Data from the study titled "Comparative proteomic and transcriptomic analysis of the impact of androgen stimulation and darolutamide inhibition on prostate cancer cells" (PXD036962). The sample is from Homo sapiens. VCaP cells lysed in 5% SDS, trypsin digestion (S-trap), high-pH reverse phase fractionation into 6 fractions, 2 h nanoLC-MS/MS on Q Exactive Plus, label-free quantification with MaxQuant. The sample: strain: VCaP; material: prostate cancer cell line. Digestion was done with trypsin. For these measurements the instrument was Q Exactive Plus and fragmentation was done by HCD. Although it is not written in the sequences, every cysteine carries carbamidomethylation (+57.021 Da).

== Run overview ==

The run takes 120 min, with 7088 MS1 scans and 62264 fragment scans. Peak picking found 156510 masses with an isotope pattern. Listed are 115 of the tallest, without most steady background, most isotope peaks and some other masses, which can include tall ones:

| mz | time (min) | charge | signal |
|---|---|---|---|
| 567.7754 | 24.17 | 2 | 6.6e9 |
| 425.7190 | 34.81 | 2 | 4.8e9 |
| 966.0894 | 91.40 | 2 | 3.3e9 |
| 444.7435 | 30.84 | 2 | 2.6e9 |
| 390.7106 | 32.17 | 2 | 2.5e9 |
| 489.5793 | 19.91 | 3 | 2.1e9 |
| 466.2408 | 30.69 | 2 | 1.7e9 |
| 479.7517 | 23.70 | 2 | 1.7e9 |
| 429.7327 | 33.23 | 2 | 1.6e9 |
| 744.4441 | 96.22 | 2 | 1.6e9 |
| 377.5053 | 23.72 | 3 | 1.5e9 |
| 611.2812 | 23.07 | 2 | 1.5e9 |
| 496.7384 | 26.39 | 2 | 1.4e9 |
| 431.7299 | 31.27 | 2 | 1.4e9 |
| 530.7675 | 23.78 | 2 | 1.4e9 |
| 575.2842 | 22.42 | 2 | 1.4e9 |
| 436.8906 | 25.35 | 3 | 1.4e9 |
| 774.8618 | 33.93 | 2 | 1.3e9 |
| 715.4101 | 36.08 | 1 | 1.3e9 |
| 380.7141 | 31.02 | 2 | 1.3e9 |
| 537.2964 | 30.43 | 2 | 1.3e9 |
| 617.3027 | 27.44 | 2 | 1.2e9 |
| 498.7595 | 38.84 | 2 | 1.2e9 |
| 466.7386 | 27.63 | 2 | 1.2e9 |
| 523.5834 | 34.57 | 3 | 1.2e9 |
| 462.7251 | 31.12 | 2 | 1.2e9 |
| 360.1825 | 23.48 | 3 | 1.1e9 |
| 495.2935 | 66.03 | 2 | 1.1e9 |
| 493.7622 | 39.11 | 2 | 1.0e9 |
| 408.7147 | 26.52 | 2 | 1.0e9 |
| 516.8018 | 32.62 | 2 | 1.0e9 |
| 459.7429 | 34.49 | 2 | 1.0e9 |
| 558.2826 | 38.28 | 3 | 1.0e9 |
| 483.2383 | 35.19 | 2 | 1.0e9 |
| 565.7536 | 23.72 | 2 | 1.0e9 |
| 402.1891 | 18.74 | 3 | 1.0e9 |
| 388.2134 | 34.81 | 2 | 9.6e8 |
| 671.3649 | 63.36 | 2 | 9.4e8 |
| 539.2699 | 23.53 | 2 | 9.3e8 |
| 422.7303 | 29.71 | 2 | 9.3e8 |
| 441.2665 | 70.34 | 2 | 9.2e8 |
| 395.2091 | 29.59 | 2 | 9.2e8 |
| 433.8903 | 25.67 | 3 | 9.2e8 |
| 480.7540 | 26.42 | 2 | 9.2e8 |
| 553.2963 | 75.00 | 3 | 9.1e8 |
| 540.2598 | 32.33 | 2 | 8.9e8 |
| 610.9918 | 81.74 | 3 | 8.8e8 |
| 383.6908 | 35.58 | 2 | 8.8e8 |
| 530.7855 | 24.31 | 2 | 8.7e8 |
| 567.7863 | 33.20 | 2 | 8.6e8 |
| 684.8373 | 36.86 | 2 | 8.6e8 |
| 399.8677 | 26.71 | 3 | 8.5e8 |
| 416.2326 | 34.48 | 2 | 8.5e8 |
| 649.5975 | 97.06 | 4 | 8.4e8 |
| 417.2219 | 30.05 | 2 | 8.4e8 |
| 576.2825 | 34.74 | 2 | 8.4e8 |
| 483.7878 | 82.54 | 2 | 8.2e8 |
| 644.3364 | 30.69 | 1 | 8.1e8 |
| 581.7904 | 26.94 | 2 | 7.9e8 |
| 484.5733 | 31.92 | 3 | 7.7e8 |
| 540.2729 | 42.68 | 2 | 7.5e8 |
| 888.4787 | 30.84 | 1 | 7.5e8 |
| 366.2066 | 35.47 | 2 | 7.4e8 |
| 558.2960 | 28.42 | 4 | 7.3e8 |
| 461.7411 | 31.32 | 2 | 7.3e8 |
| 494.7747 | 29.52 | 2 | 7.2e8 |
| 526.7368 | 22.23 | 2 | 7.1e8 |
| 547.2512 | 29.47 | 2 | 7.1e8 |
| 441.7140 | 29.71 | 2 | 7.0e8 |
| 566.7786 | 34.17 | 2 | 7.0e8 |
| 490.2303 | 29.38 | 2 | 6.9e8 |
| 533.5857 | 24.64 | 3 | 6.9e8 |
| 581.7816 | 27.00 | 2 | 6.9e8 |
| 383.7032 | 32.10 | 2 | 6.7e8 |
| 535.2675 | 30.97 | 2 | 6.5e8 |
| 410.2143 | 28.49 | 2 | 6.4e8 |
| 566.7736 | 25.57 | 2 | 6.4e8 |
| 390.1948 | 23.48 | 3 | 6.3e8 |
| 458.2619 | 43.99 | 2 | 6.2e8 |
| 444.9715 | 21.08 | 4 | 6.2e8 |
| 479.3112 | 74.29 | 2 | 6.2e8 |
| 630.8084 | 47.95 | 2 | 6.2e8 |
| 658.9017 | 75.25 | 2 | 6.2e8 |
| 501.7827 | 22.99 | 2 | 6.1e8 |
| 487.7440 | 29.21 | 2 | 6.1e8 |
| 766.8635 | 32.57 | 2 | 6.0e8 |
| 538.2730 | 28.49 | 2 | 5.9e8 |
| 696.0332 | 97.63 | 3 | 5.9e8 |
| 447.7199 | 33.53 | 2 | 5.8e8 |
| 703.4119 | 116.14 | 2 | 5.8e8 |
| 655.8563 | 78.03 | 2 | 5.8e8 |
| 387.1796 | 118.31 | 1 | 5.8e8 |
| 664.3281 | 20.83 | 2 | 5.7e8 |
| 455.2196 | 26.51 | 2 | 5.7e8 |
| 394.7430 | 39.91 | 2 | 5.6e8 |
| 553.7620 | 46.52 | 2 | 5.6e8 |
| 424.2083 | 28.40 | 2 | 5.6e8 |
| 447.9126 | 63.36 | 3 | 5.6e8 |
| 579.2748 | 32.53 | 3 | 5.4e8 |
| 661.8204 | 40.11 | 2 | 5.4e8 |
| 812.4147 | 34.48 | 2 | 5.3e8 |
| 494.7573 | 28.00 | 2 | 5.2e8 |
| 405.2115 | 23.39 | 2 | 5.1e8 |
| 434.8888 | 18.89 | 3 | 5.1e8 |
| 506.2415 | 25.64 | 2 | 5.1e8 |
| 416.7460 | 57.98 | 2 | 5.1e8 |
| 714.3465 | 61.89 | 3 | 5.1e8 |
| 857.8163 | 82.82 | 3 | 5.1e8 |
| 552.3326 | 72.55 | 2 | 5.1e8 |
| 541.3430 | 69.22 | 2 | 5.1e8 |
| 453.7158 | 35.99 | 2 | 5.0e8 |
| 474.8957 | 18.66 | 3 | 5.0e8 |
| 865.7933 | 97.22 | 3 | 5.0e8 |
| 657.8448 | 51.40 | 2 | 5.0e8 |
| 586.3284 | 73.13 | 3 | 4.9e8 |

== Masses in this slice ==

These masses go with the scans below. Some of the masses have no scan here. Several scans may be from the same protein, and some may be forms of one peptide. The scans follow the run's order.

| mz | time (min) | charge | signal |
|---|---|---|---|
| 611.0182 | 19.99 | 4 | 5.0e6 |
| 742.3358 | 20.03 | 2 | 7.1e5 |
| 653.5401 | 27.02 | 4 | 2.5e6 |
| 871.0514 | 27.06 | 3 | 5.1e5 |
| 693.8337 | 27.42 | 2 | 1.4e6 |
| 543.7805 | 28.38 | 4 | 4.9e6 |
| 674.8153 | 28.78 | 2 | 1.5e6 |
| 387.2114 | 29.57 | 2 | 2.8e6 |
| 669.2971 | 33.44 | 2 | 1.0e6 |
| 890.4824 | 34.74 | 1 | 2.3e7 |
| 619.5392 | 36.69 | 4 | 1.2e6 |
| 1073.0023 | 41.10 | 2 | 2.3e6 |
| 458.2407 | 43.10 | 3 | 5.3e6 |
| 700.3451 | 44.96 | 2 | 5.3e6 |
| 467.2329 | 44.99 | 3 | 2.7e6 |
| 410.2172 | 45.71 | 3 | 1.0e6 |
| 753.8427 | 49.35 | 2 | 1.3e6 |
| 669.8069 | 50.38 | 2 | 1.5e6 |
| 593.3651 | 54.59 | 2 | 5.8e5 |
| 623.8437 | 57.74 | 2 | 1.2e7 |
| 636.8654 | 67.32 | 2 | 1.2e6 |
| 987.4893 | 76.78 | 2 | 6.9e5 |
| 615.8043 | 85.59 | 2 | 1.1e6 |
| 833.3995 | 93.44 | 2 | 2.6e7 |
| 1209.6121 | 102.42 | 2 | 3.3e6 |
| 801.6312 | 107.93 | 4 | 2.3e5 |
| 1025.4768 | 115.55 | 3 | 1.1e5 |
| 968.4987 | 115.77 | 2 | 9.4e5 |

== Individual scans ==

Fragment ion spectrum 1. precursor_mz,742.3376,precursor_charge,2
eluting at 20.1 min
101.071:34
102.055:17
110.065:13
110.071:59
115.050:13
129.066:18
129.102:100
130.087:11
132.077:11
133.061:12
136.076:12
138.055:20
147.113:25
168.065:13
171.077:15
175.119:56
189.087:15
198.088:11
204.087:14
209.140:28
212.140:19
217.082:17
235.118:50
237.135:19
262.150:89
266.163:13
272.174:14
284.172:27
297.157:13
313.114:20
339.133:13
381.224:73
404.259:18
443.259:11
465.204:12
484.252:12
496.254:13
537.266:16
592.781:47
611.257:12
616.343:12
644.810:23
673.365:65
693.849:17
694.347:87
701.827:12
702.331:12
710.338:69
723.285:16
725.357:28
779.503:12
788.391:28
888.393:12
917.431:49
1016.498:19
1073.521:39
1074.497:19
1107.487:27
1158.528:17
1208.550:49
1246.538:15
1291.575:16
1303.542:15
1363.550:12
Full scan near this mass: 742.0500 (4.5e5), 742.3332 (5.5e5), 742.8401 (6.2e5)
Assigned peaks: 175.119: y1+ +R; 262.150: y2+ +S; 1208.550: y11+; 1107.487: b10+; 1291.575: y12-CH4SO+; 212.140: b2-CH4SO+; 1158.528: b11-CH4SO+; 710.338: p-CH4SO++; 102.055: imm. E
Proposed sequence: KM(+15.99)TGSNTEEIDSR
Conf.: 0.90

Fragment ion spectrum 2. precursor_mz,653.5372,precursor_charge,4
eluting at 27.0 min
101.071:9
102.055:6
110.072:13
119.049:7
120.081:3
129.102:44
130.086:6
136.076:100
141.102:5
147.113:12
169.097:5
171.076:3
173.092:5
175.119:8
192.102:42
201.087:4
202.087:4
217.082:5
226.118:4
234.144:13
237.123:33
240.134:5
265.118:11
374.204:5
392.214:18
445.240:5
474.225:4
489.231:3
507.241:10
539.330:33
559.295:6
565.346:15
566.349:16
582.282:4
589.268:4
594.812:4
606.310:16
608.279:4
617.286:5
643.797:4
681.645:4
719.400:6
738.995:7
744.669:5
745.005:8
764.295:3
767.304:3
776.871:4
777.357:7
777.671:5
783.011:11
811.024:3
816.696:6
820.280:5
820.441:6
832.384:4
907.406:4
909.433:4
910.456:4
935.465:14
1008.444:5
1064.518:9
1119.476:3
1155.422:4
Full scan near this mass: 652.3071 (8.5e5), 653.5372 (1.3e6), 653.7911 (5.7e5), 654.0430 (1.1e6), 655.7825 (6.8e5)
Assigned peaks: 147.113: y1+ +K; 234.144: y2+ +S; 392.214: y4+ +GT; 507.241: y5+ +D; 606.310: y6+ +V; 719.400: y7+ +I; 820.441: y8+ +T; 935.465: y9+ +D; 1064.518: y10+ +E; 776.871: y15++; 909.433: y17++ +HQ; 744.669: y21+++; 783.011: y22+++ +D; 816.696: y23+++ +T; 265.118: b2+ +YT; 129.102: y1-H2O+; 130.086: y1-NH3+; 374.204: y4-H2O+; 832.384: y16-NH3++; 237.123: a2+; 217.082: internal-TD; 101.071: imm. Q; 102.055: imm. E; 110.072: imm. H; 136.076: imm. Y; 745.005: y21+++ isotope
Proposed sequence: YTDGDQNHQSGSEKEDTIVDGTSK
Conf.: 0.90

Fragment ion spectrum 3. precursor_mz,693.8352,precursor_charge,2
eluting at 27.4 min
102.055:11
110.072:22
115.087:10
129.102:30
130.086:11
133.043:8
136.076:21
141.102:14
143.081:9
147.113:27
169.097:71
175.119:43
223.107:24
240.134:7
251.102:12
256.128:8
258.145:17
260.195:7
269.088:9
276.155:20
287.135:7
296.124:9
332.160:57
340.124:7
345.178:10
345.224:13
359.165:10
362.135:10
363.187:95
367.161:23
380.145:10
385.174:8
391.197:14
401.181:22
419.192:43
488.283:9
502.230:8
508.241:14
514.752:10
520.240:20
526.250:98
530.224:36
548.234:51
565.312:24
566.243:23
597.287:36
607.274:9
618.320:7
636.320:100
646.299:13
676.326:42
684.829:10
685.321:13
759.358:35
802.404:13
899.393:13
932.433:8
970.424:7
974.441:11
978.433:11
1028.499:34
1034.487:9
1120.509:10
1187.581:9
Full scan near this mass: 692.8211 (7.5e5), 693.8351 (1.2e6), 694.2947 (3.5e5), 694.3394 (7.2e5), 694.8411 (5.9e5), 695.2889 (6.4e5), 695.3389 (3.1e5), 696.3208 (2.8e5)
Assigned peaks: 175.119: y1+ +R; 488.283: y4+ +ALE; 802.404: y7+ +ANE; 1028.499: y9+ +PE; 514.752: y9++; 636.320: y11++ +SR; 359.165: b3+ +N(+0.98)SR; 899.393: b8+; 970.424: b9+ +A; 287.135: y2-NH3+; 684.829: p-H2O++; 685.321: p-NH3++; 102.055: imm. E
Proposed sequence: N(+0.98)SRPEANEALER
Conf.: 0.99

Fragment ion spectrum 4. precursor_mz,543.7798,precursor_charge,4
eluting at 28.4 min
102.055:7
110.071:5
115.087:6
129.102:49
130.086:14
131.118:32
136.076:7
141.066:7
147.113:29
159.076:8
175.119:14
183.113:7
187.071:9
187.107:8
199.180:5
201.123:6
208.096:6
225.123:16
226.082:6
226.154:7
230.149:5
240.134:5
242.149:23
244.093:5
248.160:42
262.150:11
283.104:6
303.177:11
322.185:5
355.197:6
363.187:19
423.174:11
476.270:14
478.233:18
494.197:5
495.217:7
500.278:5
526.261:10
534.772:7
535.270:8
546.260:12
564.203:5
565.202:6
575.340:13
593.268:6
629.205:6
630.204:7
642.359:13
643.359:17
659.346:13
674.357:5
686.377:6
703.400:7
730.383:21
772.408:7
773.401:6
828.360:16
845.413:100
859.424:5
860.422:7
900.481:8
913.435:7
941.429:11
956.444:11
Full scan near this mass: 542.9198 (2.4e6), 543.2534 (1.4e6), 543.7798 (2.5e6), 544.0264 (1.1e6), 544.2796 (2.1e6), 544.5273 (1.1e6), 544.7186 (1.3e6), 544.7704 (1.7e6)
Assigned peaks: 147.113: y1+ +K; 730.383: y6+; 900.481: y8+ +GL; 129.102: y1-H2O+; 130.086: y1-NH3+; 355.197: b3-NH3+; 110.071: imm. H; 136.076: imm. Y
Proposed sequence: KDKALMGHFQDGLSYSVFK with an M+1 precursor
Conf.: 0.60

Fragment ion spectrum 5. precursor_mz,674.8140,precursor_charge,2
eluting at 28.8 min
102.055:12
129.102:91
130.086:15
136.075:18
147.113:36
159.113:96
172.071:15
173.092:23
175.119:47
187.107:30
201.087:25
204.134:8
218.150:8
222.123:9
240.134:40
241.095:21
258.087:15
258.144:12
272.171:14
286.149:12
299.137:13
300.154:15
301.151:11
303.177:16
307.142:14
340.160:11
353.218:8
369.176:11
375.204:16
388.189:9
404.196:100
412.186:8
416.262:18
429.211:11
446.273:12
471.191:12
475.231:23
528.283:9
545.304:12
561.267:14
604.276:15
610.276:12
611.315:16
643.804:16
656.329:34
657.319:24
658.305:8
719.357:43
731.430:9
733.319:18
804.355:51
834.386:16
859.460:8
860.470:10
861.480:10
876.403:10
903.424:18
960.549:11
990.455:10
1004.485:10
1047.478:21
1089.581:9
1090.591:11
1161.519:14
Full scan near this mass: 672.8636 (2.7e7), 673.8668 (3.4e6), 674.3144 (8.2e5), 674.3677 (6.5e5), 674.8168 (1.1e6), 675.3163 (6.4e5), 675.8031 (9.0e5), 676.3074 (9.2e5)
Assigned peaks: 147.113: y1+ +K; 719.357: y7+; 834.386: y8+ +D; 1004.485: y10+ +GL; 201.087: b2+ +AE; 129.102: y1-H2O+; 130.086: y1-NH3+; 258.144: y2-H2O+; 173.092: a2+; 102.055: imm. E
Proposed sequence: AEGSGLDPATSSEK
Conf.: 0.90
Looks chimeric with: SVNGSVAEEAPCK (2+), giving 187.107: b2+; 301.151: b3+; 307.142: y2+; 404.196: y3+; 475.231: y4+; 604.276: y5+; 733.319: y6+; 804.355: y7+; 903.424: y8+; 990.455: y9+; 1047.478: y10+; 1161.519: y11+

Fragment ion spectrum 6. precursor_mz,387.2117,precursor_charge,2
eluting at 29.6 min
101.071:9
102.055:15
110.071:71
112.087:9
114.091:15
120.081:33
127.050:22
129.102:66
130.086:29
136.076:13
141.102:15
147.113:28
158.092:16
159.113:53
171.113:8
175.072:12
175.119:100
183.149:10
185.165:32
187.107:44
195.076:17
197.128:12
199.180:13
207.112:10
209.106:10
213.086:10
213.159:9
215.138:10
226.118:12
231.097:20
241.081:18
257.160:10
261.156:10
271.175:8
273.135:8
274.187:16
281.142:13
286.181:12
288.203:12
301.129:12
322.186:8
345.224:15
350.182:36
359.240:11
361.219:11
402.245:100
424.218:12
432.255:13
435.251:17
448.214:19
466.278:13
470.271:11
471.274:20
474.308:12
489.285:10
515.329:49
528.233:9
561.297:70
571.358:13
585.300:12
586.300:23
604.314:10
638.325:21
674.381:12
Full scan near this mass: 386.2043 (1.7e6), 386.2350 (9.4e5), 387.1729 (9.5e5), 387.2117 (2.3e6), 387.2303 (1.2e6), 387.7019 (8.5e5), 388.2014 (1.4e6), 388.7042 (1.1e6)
Assigned peaks: 175.119: y1+ +R; 274.187: y2+ +V; 345.224: y3+ +A; 402.245: y4+ +G; 515.329: y5+ +L; 158.092: y1-NH3+; 257.160: y2-NH3+; 241.081: b2-H2O+; 102.055: a1+; 231.097: a2+; 112.087: imm. R-NH3
Proposed sequence: EELGAVR
Conf.: 0.99

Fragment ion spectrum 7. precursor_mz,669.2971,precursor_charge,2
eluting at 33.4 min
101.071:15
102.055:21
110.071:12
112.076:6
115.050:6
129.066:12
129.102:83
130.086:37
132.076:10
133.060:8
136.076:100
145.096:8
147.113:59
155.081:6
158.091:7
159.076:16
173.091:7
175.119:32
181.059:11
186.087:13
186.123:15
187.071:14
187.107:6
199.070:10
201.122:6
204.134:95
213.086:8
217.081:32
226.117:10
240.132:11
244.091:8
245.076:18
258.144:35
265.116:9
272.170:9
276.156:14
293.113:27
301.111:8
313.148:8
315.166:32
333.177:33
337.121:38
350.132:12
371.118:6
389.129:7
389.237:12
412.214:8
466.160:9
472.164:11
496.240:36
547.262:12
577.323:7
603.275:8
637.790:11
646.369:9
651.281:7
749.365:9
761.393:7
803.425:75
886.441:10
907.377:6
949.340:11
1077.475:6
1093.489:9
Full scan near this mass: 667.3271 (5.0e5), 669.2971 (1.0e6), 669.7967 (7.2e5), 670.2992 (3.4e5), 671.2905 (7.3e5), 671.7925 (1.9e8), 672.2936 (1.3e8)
Assigned peaks: 147.113: y1+ +K; 276.156: y2+ +E; 389.237: y3+ +I; 646.369: y5+ +KE; 761.393: y6+ +D; 547.262: y8++ +NW(+31.99); 245.076: b2+ +DE; 949.340: b7+; 129.102: y1-H2O+; 130.086: y1-NH3+; 258.144: y2-H2O+; 603.275: y9-NH3++; 217.081: a2+; 102.055: imm. E
Proposed sequence: DENW(+31.99)DKEIEK
Conf.: 0.85

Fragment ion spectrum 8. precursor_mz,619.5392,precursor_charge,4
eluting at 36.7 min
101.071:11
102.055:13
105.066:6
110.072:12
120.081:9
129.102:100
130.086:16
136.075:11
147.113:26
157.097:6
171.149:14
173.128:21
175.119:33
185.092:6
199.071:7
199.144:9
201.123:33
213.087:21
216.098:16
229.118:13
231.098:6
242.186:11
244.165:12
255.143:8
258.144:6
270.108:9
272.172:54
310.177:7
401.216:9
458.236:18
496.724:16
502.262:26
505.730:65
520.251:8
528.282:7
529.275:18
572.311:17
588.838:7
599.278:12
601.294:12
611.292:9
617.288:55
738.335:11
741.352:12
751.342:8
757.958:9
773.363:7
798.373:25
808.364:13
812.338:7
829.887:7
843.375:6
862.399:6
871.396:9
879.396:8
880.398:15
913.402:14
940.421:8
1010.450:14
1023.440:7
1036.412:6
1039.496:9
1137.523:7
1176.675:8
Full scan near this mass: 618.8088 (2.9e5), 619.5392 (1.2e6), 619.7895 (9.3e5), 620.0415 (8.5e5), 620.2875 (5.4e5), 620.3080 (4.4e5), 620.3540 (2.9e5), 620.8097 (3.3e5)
Assigned peaks: 175.119: y1+ +R; 272.172: y2+ +P; 401.216: y3+ +E; 502.262: y4+ +T; 617.288: y5+ +D; 829.887: y15++; 242.186: b2+ +LK; 808.364: b14++; 880.398: b16++ +SG; 255.143: y2-NH3+; 599.278: y5-H2O+; 843.375: y8-NH3+; 871.396: b16-H2O++; 216.098: internal-ASG; 102.055: imm. E
Proposed sequence: LKAEEMDTEDRPEASGVDTEPR
Conf.: 0.90

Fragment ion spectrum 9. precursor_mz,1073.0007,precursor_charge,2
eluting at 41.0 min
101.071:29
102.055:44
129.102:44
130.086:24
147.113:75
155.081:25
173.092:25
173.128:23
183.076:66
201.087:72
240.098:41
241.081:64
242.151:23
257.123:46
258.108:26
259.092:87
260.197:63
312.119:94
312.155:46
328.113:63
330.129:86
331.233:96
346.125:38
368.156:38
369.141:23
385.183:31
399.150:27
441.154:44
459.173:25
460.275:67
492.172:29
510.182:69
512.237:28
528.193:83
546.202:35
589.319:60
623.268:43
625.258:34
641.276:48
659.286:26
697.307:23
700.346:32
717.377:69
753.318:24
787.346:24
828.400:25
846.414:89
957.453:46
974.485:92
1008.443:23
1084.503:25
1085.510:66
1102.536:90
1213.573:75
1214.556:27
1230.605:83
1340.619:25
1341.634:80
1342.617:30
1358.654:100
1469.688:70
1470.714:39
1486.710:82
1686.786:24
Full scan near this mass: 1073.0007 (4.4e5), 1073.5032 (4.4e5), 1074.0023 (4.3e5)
Assigned peaks: 147.113: y1+ +K; 260.197: y2+ +L; 331.233: y3+ +A; 460.275: y4+ +E; 589.319: y5+ +E; 717.377: y6+ +Q; 846.414: y7+ +E; 974.485: y8+ +Q; 1102.536: y9+ +Q; 1230.605: y10+ +Q; 1358.654: y11+ +Q; 1486.710: y12+ +Q; 201.087: b2+ +EA; 330.129: b3+ +E; 459.173: b4+ +E; 546.202: b5+ +S; 659.286: b6+ +L; 787.346: b7+ +Q; 129.102: y1-H2O+; 130.086: y1-NH3+; 700.346: y6-NH3+; 957.453: y8-NH3+; 1085.510: y9-NH3+; 1213.573: y10-NH3+; 1341.634: y11-NH3+; 1469.688: y12-NH3+; 183.076: b2-H2O+; 312.119: b3-H2O+; 528.193: b5-H2O+; 641.276: b6-H2O+; 102.055: a1+; 173.092: a2+; 240.098: internal-QE-H2O; 241.081: internal-EE-H2O; 242.151: internal-LQ; 257.123: internal-QQ; 258.108: internal-QE; 259.092: internal-EE; 328.113: internal-EES-H2O; 346.125: internal-EES; 385.183: internal-QQQ; 101.071: imm. Q
Proposed sequence: EAEESLQQQQQEQEEALK
Conf.: 0.99

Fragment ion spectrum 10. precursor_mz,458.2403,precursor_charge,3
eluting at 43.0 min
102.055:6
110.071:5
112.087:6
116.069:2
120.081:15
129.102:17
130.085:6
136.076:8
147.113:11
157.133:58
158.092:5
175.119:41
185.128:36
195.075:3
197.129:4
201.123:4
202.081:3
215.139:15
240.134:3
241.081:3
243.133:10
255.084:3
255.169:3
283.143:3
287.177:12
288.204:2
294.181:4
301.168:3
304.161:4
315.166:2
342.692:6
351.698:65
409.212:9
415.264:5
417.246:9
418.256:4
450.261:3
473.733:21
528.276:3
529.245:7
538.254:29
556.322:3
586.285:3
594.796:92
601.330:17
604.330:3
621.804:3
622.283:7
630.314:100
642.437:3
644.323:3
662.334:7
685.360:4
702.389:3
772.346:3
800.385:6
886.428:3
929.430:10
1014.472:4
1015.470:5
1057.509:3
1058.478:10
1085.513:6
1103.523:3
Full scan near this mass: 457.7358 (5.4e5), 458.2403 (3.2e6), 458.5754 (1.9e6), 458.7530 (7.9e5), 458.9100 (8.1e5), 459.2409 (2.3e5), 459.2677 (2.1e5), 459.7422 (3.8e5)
Assigned peaks: 175.119: y1+ +R; 304.161: y2+ +E; 417.246: y3+ +L; 287.177: y4++ +R; 702.389: y5+ +E; 351.698: y5++; 409.212: y6++ +D; 473.733: y7++ +E; 538.254: y8++ +E; 594.796: y9++ +L; 630.314: y10++ +A; 185.128: b2+ +IA; 158.092: y1-NH3+; 556.322: y4-NH3+; 685.360: y5-NH3+; 342.692: y5-H2O++; 800.385: y6-NH3+; 929.430: y7-NH3+; 1058.478: y8-NH3+; 529.245: y8-H2O++; 586.285: y9-NH3++; 621.804: y10-NH3++; 157.133: a2+; 215.139: internal-LE-CO; 243.133: internal-LE; 528.276: internal-ERLE; 102.055: imm. E; 112.087: imm. R-NH3
Proposed sequence: IALEEDERLER
Conf.: 0.99

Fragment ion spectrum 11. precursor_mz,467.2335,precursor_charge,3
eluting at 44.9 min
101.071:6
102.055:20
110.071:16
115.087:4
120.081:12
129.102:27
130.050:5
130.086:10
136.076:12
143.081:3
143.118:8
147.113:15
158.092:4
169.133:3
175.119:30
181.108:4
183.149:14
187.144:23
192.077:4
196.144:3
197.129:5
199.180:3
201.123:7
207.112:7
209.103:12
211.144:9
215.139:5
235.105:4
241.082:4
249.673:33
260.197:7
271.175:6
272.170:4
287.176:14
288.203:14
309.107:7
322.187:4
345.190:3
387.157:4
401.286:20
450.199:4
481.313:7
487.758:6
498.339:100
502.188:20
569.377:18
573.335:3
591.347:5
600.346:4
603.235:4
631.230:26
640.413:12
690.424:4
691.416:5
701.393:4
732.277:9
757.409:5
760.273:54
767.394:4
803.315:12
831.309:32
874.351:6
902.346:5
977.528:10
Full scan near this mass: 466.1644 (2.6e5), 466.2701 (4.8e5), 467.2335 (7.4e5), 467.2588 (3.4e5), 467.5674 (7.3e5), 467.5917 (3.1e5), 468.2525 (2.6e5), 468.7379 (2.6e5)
Assigned peaks: 175.119: y1+ +R; 288.203: y2+ +L; 401.286: y3+ +L; 498.339: y4+ +P; 249.673: y4++; 569.377: y5+ +A; 640.413: y6+ +A; 387.157: b3+ +DRD; 502.188: b4+ +D; 631.230: b5+ +E; 760.273: b6+ +E; 831.309: b7+ +A; 902.346: b8+ +A; 158.092: y1-NH3+; 271.175: y2-NH3+; 481.313: y4-NH3+; 603.235: a5+; 732.277: a6+; 803.315: a7+; 874.351: a8+; 115.087: internal-AA-CO; 143.081: internal-AA; 183.149: internal-PL-CO; 211.144: internal-PL; 102.055: imm. E
Proposed sequence: DRDDEEAAPLLR
Conf.: 0.99

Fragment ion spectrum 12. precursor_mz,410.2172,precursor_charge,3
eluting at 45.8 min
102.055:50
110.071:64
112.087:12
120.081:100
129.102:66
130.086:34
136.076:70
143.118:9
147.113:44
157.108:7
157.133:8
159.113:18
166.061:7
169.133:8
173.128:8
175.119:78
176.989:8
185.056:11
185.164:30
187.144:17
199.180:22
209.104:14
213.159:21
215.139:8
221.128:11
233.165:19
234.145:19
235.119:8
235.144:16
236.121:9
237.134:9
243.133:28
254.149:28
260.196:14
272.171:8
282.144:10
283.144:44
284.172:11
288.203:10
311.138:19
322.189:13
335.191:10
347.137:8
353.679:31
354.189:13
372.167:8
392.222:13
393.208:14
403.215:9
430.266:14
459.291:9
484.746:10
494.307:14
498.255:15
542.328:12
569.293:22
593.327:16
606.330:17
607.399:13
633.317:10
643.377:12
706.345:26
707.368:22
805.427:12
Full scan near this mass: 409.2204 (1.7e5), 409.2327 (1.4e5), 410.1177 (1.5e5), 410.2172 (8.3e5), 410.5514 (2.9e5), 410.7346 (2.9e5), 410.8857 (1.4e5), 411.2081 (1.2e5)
Assigned peaks: 147.113: y1+ +K; 234.145: y2+ +S; 335.191: y3+ +T; 498.255: y4+ +Y; 569.293: y5+ +A; 706.345: y6+ +H; 353.679: y6++; 805.427: y7+ +V; 403.215: y7++; 484.746: y8++ +Y; 129.102: y1-H2O+; 130.086: y1-NH3+; 233.165: a2+; 372.167: internal-HAY; 110.071: imm. H; 120.081: imm. F; 136.076: imm. Y
Proposed sequence: IFYVHAYTSK
Conf.: 0.99

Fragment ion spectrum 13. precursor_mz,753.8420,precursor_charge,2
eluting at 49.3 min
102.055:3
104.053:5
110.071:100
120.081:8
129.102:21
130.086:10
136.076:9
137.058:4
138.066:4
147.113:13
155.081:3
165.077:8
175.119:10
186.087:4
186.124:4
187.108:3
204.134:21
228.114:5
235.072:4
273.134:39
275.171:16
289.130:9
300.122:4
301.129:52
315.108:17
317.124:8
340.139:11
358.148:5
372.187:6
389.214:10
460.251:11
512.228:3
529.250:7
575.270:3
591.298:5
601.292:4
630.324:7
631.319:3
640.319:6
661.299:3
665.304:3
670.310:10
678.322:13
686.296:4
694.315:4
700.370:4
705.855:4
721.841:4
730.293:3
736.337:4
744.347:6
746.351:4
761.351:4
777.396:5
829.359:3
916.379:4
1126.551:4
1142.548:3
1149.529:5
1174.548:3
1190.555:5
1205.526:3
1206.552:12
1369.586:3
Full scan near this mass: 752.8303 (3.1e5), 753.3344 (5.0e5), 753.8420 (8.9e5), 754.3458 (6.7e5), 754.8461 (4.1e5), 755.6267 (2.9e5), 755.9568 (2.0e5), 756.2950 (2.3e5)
Assigned peaks: 147.113: y1+ +K; 204.134: y2+ +G; 275.171: y3+ +A; 389.214: y4+ +N; 460.251: y5+ +A; 678.322: y7+ +SM; 777.396: y8+ +V; 1149.529: y11+ +PGW(+31.99); 575.270: y11++; 1206.552: y12+ +G; 301.129: b2+ +HY; 358.148: b3+ +G; 512.228: b5+ +PG; 730.293: b6+ +W(+31.99); 829.359: b7+ +V; 129.102: y1-H2O+; 130.086: y1-NH3+; 186.124: y2-H2O+; 187.108: y2-NH3+; 372.187: y4-NH3+; 661.299: y7-NH3+; 340.139: b3-H2O+; 273.134: a2+; 155.081: internal-GP; 186.087: internal-AN; 317.124: internal-MAN; 104.053: imm. M; 110.071: imm. H; 136.076: imm. Y
Proposed sequence: HYGPGW(+31.99)VSMANAGK
Conf.: 0.90

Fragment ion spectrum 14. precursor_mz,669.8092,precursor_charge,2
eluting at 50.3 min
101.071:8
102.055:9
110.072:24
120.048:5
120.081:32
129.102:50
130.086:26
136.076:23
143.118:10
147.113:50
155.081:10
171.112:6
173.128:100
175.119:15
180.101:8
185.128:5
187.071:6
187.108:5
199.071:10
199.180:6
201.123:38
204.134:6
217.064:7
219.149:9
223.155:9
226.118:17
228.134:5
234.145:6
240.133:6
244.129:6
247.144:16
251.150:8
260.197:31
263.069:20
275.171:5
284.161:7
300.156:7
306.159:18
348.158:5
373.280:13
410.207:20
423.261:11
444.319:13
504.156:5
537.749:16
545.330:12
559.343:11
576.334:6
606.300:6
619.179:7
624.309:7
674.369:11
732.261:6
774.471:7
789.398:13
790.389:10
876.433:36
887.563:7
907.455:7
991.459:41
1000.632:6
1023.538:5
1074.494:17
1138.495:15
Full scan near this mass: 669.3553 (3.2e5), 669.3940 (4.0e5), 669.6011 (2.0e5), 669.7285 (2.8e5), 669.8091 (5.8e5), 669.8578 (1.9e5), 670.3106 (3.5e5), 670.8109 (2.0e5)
Assigned peaks: 147.113: y1+ +K; 260.197: y2+ +L; 373.280: y3+ +L; 444.319: y4+ +A; 559.343: y5+ +D; 674.369: y6+ +D; 789.398: y7+ +D; 876.433: y8+ +S; 991.459: y9+ +D; 1138.495: y10+ +M(+15.99); 201.123: b2+ +SL; 348.158: b3+ +M(+15.99); 129.102: y1-H2O+; 130.086: y1-NH3+; 1074.494: y10-CH4SO+; 284.161: b3-CH4SO+; 173.128: a2+; 185.128: internal-AL; 187.071: internal-DA; 263.069: internal-M(+15.99)D; 300.156: internal-DAL
Proposed sequence: SLM(+15.99)DSDDDALLK
Conf.: 0.99
Looks chimeric with: HLAGSASPSVVLITKPTTVK (3+), giving 251.150: b2+; 545.330: y5+; 624.309: b7+; 774.471: y7+; 1000.632: y9+

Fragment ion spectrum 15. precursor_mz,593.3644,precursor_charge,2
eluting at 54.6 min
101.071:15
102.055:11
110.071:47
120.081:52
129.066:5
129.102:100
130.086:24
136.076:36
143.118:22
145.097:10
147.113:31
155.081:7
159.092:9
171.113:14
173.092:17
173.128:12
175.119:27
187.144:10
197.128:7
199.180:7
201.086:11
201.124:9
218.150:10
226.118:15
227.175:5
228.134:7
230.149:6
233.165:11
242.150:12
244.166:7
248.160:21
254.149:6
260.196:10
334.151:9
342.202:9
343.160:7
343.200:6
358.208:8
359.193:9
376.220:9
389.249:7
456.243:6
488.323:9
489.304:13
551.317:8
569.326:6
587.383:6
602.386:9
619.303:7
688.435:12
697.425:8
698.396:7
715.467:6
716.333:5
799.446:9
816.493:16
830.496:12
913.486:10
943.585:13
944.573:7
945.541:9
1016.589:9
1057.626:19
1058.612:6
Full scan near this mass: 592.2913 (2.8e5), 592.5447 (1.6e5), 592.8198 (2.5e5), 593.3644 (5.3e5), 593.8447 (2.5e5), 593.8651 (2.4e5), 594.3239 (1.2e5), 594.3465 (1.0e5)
Assigned peaks: 147.113: y1+ +K; 248.160: y2+ +T; 376.220: y3+ +Q; 489.304: y4+ +L; 602.386: y5+ +L; 715.467: y6+ +L; 830.496: y7+ +D; 943.585: y8+ +L; 1057.626: y9+ +N; 697.425: b6+; 129.102: y1-H2O+; 130.086: y1-NH3+; 230.149: y2-H2O+; 358.208: y3-H2O+; 359.193: y3-NH3+; 226.118: b2-NH3+; 342.202: internal-LDL; 343.160: internal-NLD; 343.200: internal-LQT; 456.243: internal-NLDL; 101.071: imm. Q
Proposed sequence: KNLDLLLQTK
Conf.: 0.99

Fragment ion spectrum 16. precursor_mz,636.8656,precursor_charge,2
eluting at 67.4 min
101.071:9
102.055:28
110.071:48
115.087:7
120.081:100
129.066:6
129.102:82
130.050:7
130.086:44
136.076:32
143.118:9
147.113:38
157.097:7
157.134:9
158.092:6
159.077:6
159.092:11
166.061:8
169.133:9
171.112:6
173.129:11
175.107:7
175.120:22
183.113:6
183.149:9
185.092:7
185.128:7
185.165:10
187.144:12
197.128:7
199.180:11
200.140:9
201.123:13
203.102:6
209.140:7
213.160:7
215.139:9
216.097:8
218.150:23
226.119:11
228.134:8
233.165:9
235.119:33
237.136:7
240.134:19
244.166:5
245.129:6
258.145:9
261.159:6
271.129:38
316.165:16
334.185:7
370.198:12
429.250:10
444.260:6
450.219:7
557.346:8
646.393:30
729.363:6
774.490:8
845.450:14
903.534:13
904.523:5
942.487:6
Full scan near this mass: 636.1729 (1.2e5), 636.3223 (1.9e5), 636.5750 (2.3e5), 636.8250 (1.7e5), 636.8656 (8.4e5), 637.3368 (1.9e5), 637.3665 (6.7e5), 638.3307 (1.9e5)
Assigned peaks: 147.113: y1+ +K; 218.150: y2+ +A; 646.393: y6+; 774.490: y7+ +K; 903.534: y8+ +E; 271.129: b2+ +(+27.99)-IE; 370.198: b3+ +V; 942.487: b8+; 129.102: y1-H2O+; 130.086: y1-NH3+; 200.140: y2-H2O+; 201.123: y2-NH3+; 316.165: internal-PFA; 429.250: internal-PFAI; 444.260: internal-KPFA; 102.055: imm. E; 120.081: imm. F
Proposed sequence: (+27.99)-IEVEKPFAIAK
Conf.: 0.85

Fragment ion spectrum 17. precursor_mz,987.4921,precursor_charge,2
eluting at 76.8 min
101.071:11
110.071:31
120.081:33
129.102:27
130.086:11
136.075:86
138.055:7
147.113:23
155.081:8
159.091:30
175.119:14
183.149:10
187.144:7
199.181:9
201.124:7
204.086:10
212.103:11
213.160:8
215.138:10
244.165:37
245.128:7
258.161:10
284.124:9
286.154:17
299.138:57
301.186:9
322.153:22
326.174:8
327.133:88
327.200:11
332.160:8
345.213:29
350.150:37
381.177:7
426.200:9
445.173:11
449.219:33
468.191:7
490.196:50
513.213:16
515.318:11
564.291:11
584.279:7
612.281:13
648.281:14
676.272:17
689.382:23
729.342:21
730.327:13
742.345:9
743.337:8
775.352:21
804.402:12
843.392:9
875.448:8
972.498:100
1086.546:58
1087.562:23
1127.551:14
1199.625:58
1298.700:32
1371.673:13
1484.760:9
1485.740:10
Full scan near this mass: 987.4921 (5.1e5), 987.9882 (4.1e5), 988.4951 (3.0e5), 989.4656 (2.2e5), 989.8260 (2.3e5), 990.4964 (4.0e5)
Assigned peaks: 147.113: y1+ +K; 244.165: y2+ +P; 345.213: y3+ +T; 515.318: y5+ +GI; 689.382: y7+ +SS; 804.402: y8+ +D; 875.448: y9+ +A; 972.498: y10+ +P; 1086.546: y11+ +N; 1199.625: y12+ +I; 1298.700: y13+ +V; 1484.760: y14+ +W; 327.133: b2+ +YY; 490.196: b3+ +Y; 676.272: b4+ +W; 129.102: y1-H2O+; 130.086: y1-NH3+; 327.200: y3-H2O+; 299.138: a2+; 648.281: a4+; 187.144: internal-IT-CO; 212.103: internal-NP; 213.160: internal-VI; 215.138: internal-IT; 258.161: internal-WV-CO; 284.124: internal-PAD; 286.154: internal-WV; 322.153: internal-YW-CO; 350.150: internal-YW; 449.219: internal-YWV; 513.213: internal-YYW; 612.281: internal-YYWV; 136.075: imm. Y; 159.091: imm. W
Proposed sequence: YYYWVINPADSSGITPK
Conf.: 0.99

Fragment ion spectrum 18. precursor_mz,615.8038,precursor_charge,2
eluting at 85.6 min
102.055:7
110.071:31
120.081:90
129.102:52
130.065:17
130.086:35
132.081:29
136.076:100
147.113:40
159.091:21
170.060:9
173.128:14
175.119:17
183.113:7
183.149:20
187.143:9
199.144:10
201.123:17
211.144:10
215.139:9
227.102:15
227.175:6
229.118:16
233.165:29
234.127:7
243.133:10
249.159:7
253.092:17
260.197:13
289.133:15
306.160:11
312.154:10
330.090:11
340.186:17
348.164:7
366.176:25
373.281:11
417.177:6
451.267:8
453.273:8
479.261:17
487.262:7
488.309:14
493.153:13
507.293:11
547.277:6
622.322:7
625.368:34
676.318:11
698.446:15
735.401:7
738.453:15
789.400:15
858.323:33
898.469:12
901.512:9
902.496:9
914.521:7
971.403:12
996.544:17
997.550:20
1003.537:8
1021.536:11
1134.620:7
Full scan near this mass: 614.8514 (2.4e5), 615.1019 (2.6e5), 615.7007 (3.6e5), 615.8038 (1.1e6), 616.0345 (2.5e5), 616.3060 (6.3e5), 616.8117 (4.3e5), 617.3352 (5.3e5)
Assigned peaks: 147.113: y1+ +K; 260.197: y2+ +L; 373.281: y3+ +L; 858.323: b7+; 129.102: y1-H2O+; 130.086: y1-NH3+; 102.055: imm. E; 110.071: imm. H
Proposed sequence: TDEHDLM(+15.99)LLK
Conf.: 0.50

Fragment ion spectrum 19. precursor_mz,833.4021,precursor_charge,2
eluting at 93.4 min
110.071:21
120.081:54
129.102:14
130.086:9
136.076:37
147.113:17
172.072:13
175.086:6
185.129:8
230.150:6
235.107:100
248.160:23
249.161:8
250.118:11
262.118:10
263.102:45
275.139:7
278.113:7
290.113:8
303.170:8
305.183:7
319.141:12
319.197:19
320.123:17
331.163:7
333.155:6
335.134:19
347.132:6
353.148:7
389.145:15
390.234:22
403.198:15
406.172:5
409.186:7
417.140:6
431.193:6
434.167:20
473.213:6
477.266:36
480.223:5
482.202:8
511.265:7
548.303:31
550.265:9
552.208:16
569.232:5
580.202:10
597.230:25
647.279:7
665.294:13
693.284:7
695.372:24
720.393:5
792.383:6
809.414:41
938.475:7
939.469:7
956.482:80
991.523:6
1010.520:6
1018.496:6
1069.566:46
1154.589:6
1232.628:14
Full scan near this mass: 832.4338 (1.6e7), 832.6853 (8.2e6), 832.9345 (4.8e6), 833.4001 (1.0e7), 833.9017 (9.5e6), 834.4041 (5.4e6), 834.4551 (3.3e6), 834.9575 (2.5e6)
Assigned peaks: 147.113: y1+ +K; 248.160: y2+ +T; 319.197: y3+ +A; 390.234: y4+ +A; 477.266: y5+ +S; 548.303: y6+ +A; 695.372: y7+ +F; 809.414: y8+ +N; 956.482: y9+ +F; 1069.566: y10+ +L; 1232.628: y11+ +Y; 263.102: b2+ +DF; 320.123: b3+ +G; 434.167: b4+ +N; 597.230: b5+ +Y; 129.102: y1-H2O+; 130.086: y1-NH3+; 230.150: y2-H2O+; 792.383: y8-NH3+; 938.475: y9-H2O+; 417.140: b4-NH3+; 580.202: b5-NH3+; 693.284: b6-NH3+; 235.107: a2+; 406.172: a4+; 569.232: a5+; 172.072: internal-GN; 250.118: internal-NY-CO; 262.118: internal-FN; 278.113: internal-NY; 319.141: internal-FGN; 331.163: internal-SAAT; 333.155: internal-NFA; 335.134: internal-GNY; 409.186: internal-FNF; 480.223: internal-FNFA; 482.202: internal-FGNY; 120.081: imm. F; 136.076: imm. Y
Proposed sequence: DFGNYLFNFASAATK
Conf.: 0.99

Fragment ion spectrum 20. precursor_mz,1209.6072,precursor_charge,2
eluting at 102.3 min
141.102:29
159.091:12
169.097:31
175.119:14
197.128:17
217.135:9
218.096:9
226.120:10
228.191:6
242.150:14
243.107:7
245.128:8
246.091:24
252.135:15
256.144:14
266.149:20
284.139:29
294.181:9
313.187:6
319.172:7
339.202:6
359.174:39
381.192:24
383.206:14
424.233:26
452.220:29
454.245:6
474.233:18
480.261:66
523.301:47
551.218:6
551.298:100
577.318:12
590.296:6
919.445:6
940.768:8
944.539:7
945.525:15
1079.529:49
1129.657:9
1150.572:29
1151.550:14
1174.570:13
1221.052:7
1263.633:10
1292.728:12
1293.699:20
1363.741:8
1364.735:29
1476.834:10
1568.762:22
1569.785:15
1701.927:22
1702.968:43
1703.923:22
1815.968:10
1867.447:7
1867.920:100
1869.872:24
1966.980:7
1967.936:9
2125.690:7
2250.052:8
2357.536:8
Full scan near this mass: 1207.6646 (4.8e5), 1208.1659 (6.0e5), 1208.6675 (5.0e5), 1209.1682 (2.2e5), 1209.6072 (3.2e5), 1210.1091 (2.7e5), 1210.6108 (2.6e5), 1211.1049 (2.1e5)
Assigned peaks: 175.119: y1+ +R; 319.172: y3+ +GS; 1079.529: y10+; 1150.572: y11+ +A; 1263.633: y12+ +L; 1867.920: y18+; 1966.980: y19+ +V; 169.097: b2+ +AP; 266.149: b3+ +P; 551.298: b5+ +WV; 245.128: y2-NH3+; 141.102: a2+; 523.301: a5+; 381.192: internal-PPW; 383.206: internal-PWV; 454.245: internal-WVPA; 480.261: internal-PPWV; 159.091: imm. W
Proposed sequence: APPWVPAMGFTLAPSLGCFVGSR
Conf.: 0.90

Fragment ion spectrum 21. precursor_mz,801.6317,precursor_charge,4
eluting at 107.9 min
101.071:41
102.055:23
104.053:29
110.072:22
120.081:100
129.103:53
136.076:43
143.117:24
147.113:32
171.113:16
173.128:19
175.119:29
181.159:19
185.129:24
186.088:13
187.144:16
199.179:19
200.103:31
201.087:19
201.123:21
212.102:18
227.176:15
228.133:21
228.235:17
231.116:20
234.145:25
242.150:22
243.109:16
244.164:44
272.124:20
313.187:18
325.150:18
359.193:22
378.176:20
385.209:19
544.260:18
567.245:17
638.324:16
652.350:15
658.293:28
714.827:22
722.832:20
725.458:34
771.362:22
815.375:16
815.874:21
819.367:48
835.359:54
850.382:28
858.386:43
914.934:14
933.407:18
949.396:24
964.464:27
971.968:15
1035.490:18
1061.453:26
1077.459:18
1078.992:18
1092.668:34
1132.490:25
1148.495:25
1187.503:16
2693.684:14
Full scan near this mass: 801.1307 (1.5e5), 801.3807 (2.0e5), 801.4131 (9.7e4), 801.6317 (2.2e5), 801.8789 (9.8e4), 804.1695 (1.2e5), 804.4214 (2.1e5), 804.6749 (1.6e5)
Assigned peaks: 147.113: y1+ +K; 234.145: y2+ +S; 819.367: y7+; 933.407: y8+ +N; 1061.453: y10+ +GA; 638.324: b6+; 722.832: b13++; 858.386: b16++ +AEA; 914.934: b17++ +L; 1035.490: b19++ +LQ; 129.103: y1-H2O+; 200.103: internal-AGA; 243.109: internal-GAN; 272.124: internal-AEA; 313.187: internal-AQI; 385.209: internal-IAEA; 101.071: imm. Q; 102.055: imm. E; 104.053: imm. M; 110.072: imm. H
Proposed sequence: KHSADVMSEM(+15.99)AQIAEALLQAGANPNMQDSK with an M+2 precursor
Conf.: 0.40
Other possibilities: KHSADVM(+15.99)SEMAQIAEALLQAGANPNMQDSK with an M+2 precursor (prob. 0.30); KHSADVMSEMAQIAEALLQAGANPNM(+15.99)QDSK with an M+2 precursor (prob. 0.15)
These differ only in where the modification sits.

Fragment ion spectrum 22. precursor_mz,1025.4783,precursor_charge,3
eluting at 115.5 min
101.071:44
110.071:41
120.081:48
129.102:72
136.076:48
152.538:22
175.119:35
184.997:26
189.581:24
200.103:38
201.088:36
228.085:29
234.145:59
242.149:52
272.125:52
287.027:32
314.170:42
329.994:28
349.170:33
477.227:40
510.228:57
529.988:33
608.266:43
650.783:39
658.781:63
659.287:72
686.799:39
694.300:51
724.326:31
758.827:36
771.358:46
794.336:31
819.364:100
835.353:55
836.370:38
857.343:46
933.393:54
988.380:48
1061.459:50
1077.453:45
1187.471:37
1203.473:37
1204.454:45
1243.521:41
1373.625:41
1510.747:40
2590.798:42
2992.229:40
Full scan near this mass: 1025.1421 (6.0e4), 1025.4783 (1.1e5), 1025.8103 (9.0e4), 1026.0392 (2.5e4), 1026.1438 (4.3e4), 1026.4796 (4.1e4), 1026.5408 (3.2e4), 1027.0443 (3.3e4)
Assigned peaks: 234.145: y2+ +SK; 349.170: y3+ +D; 477.227: y4+ +Q; 608.266: y5+ +M; 819.364: y7+ +PN; 933.393: y8+ +N; 1061.459: y10+ +GA; 1373.625: y13+ +LQA; 510.228: b5+; 857.343: b8+ +MSE; 1203.473: b11+ +M(+15.99)AQ; 658.781: b12++ +I; 694.300: b13++ +A; 758.827: b14++ +E; 794.336: b15++ +A; 129.102: y1-H2O+; 1243.521: y12-NH3+; 200.103: internal-AGA; 272.125: internal-AEA; 314.170: internal-IAE; 101.071: imm. Q; 110.071: imm. H; 659.287: b12++ isotope
Proposed sequence: HSADVMSEM(+15.99)AQIAEALLQAGANPNMQDSK with an M+1 precursor
Conf.: 0.98

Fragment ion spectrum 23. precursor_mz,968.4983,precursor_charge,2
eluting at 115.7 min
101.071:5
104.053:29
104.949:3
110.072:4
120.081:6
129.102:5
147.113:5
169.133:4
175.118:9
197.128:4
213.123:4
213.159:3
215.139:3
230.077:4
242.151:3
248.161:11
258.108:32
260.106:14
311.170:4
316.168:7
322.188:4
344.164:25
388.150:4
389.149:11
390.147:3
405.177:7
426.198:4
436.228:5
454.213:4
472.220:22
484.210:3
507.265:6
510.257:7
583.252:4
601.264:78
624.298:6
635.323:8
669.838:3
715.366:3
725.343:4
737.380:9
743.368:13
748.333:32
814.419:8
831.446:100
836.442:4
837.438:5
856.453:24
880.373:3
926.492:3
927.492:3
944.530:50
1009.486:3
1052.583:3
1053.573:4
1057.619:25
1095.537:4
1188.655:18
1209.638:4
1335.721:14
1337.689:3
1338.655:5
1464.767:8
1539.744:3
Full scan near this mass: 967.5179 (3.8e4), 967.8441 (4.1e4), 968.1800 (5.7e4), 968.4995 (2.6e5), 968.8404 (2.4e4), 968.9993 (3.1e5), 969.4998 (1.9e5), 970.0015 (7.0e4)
Assigned peaks: 175.118: y1+ +R; 322.188: y2+ +F; 436.228: y3+ +N; 507.265: y4+ +A; 635.323: y6+ +GA; 831.446: y8+ +PV; 944.530: y9+ +L; 1057.619: y10+ +I; 1188.655: y11+ +M; 1335.721: y12+ +F; 1464.767: y13+ +E; 213.123: b2+ +(+27.99)-LA; 344.164: b3+ +M; 472.220: b4+ +Q; 601.264: b5+ +E; 748.333: b6+ +F; 814.419: y8-NH3+; 454.213: b4-H2O+; 583.252: b5-H2O+; 316.168: a3+; 169.133: internal-PV-CO; 197.128: internal-PV; 258.108: internal-QE; 260.106: internal-MQ; 389.149: internal-MQE; 405.177: internal-QEF; 101.071: imm. Q; 104.053: imm. M; 120.081: imm. F
Proposed sequence: (+27.99)-LAMQEFMILPVGAANFR
Conf.: 0.90

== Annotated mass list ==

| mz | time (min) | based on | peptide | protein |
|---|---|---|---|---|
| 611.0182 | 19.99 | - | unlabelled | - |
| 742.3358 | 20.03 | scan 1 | KM(+15.99)TGSNTEEIDSR | OXR1 |
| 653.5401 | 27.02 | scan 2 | YTDGDQNHQSGSEKEDTIVDGTSK | PUS7L |
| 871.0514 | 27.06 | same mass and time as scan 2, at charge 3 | YTDGDQNHQSGSEKEDTIVDGTSK | PUS7L |
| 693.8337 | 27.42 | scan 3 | N(+0.98)SRPEANEALER | CLIC4 |
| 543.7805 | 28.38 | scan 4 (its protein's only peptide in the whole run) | KDKALMGHFQDGLSYSVFK with an M+1 precursor (uncertain) | BCL2L14, if the peptide is right (rests on one peptide) |
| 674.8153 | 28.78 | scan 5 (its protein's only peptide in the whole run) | AEGSGLDPATSSEK | ANO8 (rests on one peptide) |
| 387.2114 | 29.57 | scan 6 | EELGAVR | GRIPAP1 |
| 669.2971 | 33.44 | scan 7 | DENW(+31.99)DKEIEK | SYAP1 |
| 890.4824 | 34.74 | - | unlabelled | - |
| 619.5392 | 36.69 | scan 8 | LKAEEMDTEDRPEASGVDTEPR | EHBP1L1 |
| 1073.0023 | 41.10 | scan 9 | EAEESLQQQQQEQEEALK | GRIPAP1 |
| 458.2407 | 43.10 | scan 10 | IALEEDERLER | EHBP1L1 |
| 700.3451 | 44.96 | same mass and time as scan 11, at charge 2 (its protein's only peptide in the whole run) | DRDDEEAAPLLR | CLCN7 (rests on one peptide) |
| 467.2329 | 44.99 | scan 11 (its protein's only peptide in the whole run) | DRDDEEAAPLLR | CLCN7 (rests on one peptide) |
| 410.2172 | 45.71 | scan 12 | IFYVHAYTSK | PUS7L |
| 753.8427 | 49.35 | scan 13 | HYGPGW(+31.99)VSMANAGK | PPIB |
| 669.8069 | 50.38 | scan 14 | SLM(+15.99)DSDDDALLK | DHRS3 |
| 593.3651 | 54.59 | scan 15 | KNLDLLLQTK | CWH43 |
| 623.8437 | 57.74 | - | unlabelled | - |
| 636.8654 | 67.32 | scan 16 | (+27.99)-IEVEKPFAIAK | PPIB |
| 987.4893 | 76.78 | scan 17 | YYYWVINPADSSGITPK | NBEA |
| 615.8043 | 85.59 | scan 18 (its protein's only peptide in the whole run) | TDEHDLM(+15.99)LLK (only a guess) | KLK10, if the peptide is right (rests on one peptide) |
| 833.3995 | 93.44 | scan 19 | DFGNYLFNFASAATK | SYAP1 |
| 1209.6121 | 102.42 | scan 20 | APPWVPAMGFTLAPSLGCFVGSR | TSPO |
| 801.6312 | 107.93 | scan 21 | KHSADVMSEM(+15.99)AQIAEALLQAGANPNMQDSK with an M+2 precursor (site uncertain) | ANKFY1 |
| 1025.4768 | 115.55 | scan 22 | HSADVMSEM(+15.99)AQIAEALLQAGANPNMQDSK with an M+1 precursor | ANKFY1 |
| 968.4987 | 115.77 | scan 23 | (+27.99)-LAMQEFMILPVGAANFR | ENO1 |

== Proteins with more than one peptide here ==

- Scans 2 and 12: 2 peptides of Pseudouridylate synthase PUS7L (PUS7L, Q9H0K6). These scans cover residues 94-117 and 528-537 of its 701 residues.
- Scans 6 and 9: 2 peptides of GRIP1-associated protein 1 (GRIPAP1, Q4V328). These scans cover residues 449-455 and 531-548 of its 841 residues.
- Scans 7 and 19: 2 peptides of Synapse-associated protein 1 (SYAP1, Q96A49). These scans cover residues 56-70 and 337-346 of its 352 residues.
- Scans 8 and 10: 2 peptides of EH domain-binding protein 1-like protein 1 (EHBP1L1, Q8N3D4). These scans cover residues 376-397 and 1491-1501 of its 1523 residues.
- Scans 13 and 16: 2 peptides of Peptidyl-prolyl cis-trans isomerase B (PPIB, P23284). These scans cover residues 132-145 and 205-215 of its 216 residues.
- Scans 21 and 22: 2 peptides of Rabankyrin-5 (ANKFY1, Q9P2R3). These scans cover residues 337-366 of its 1169 residues.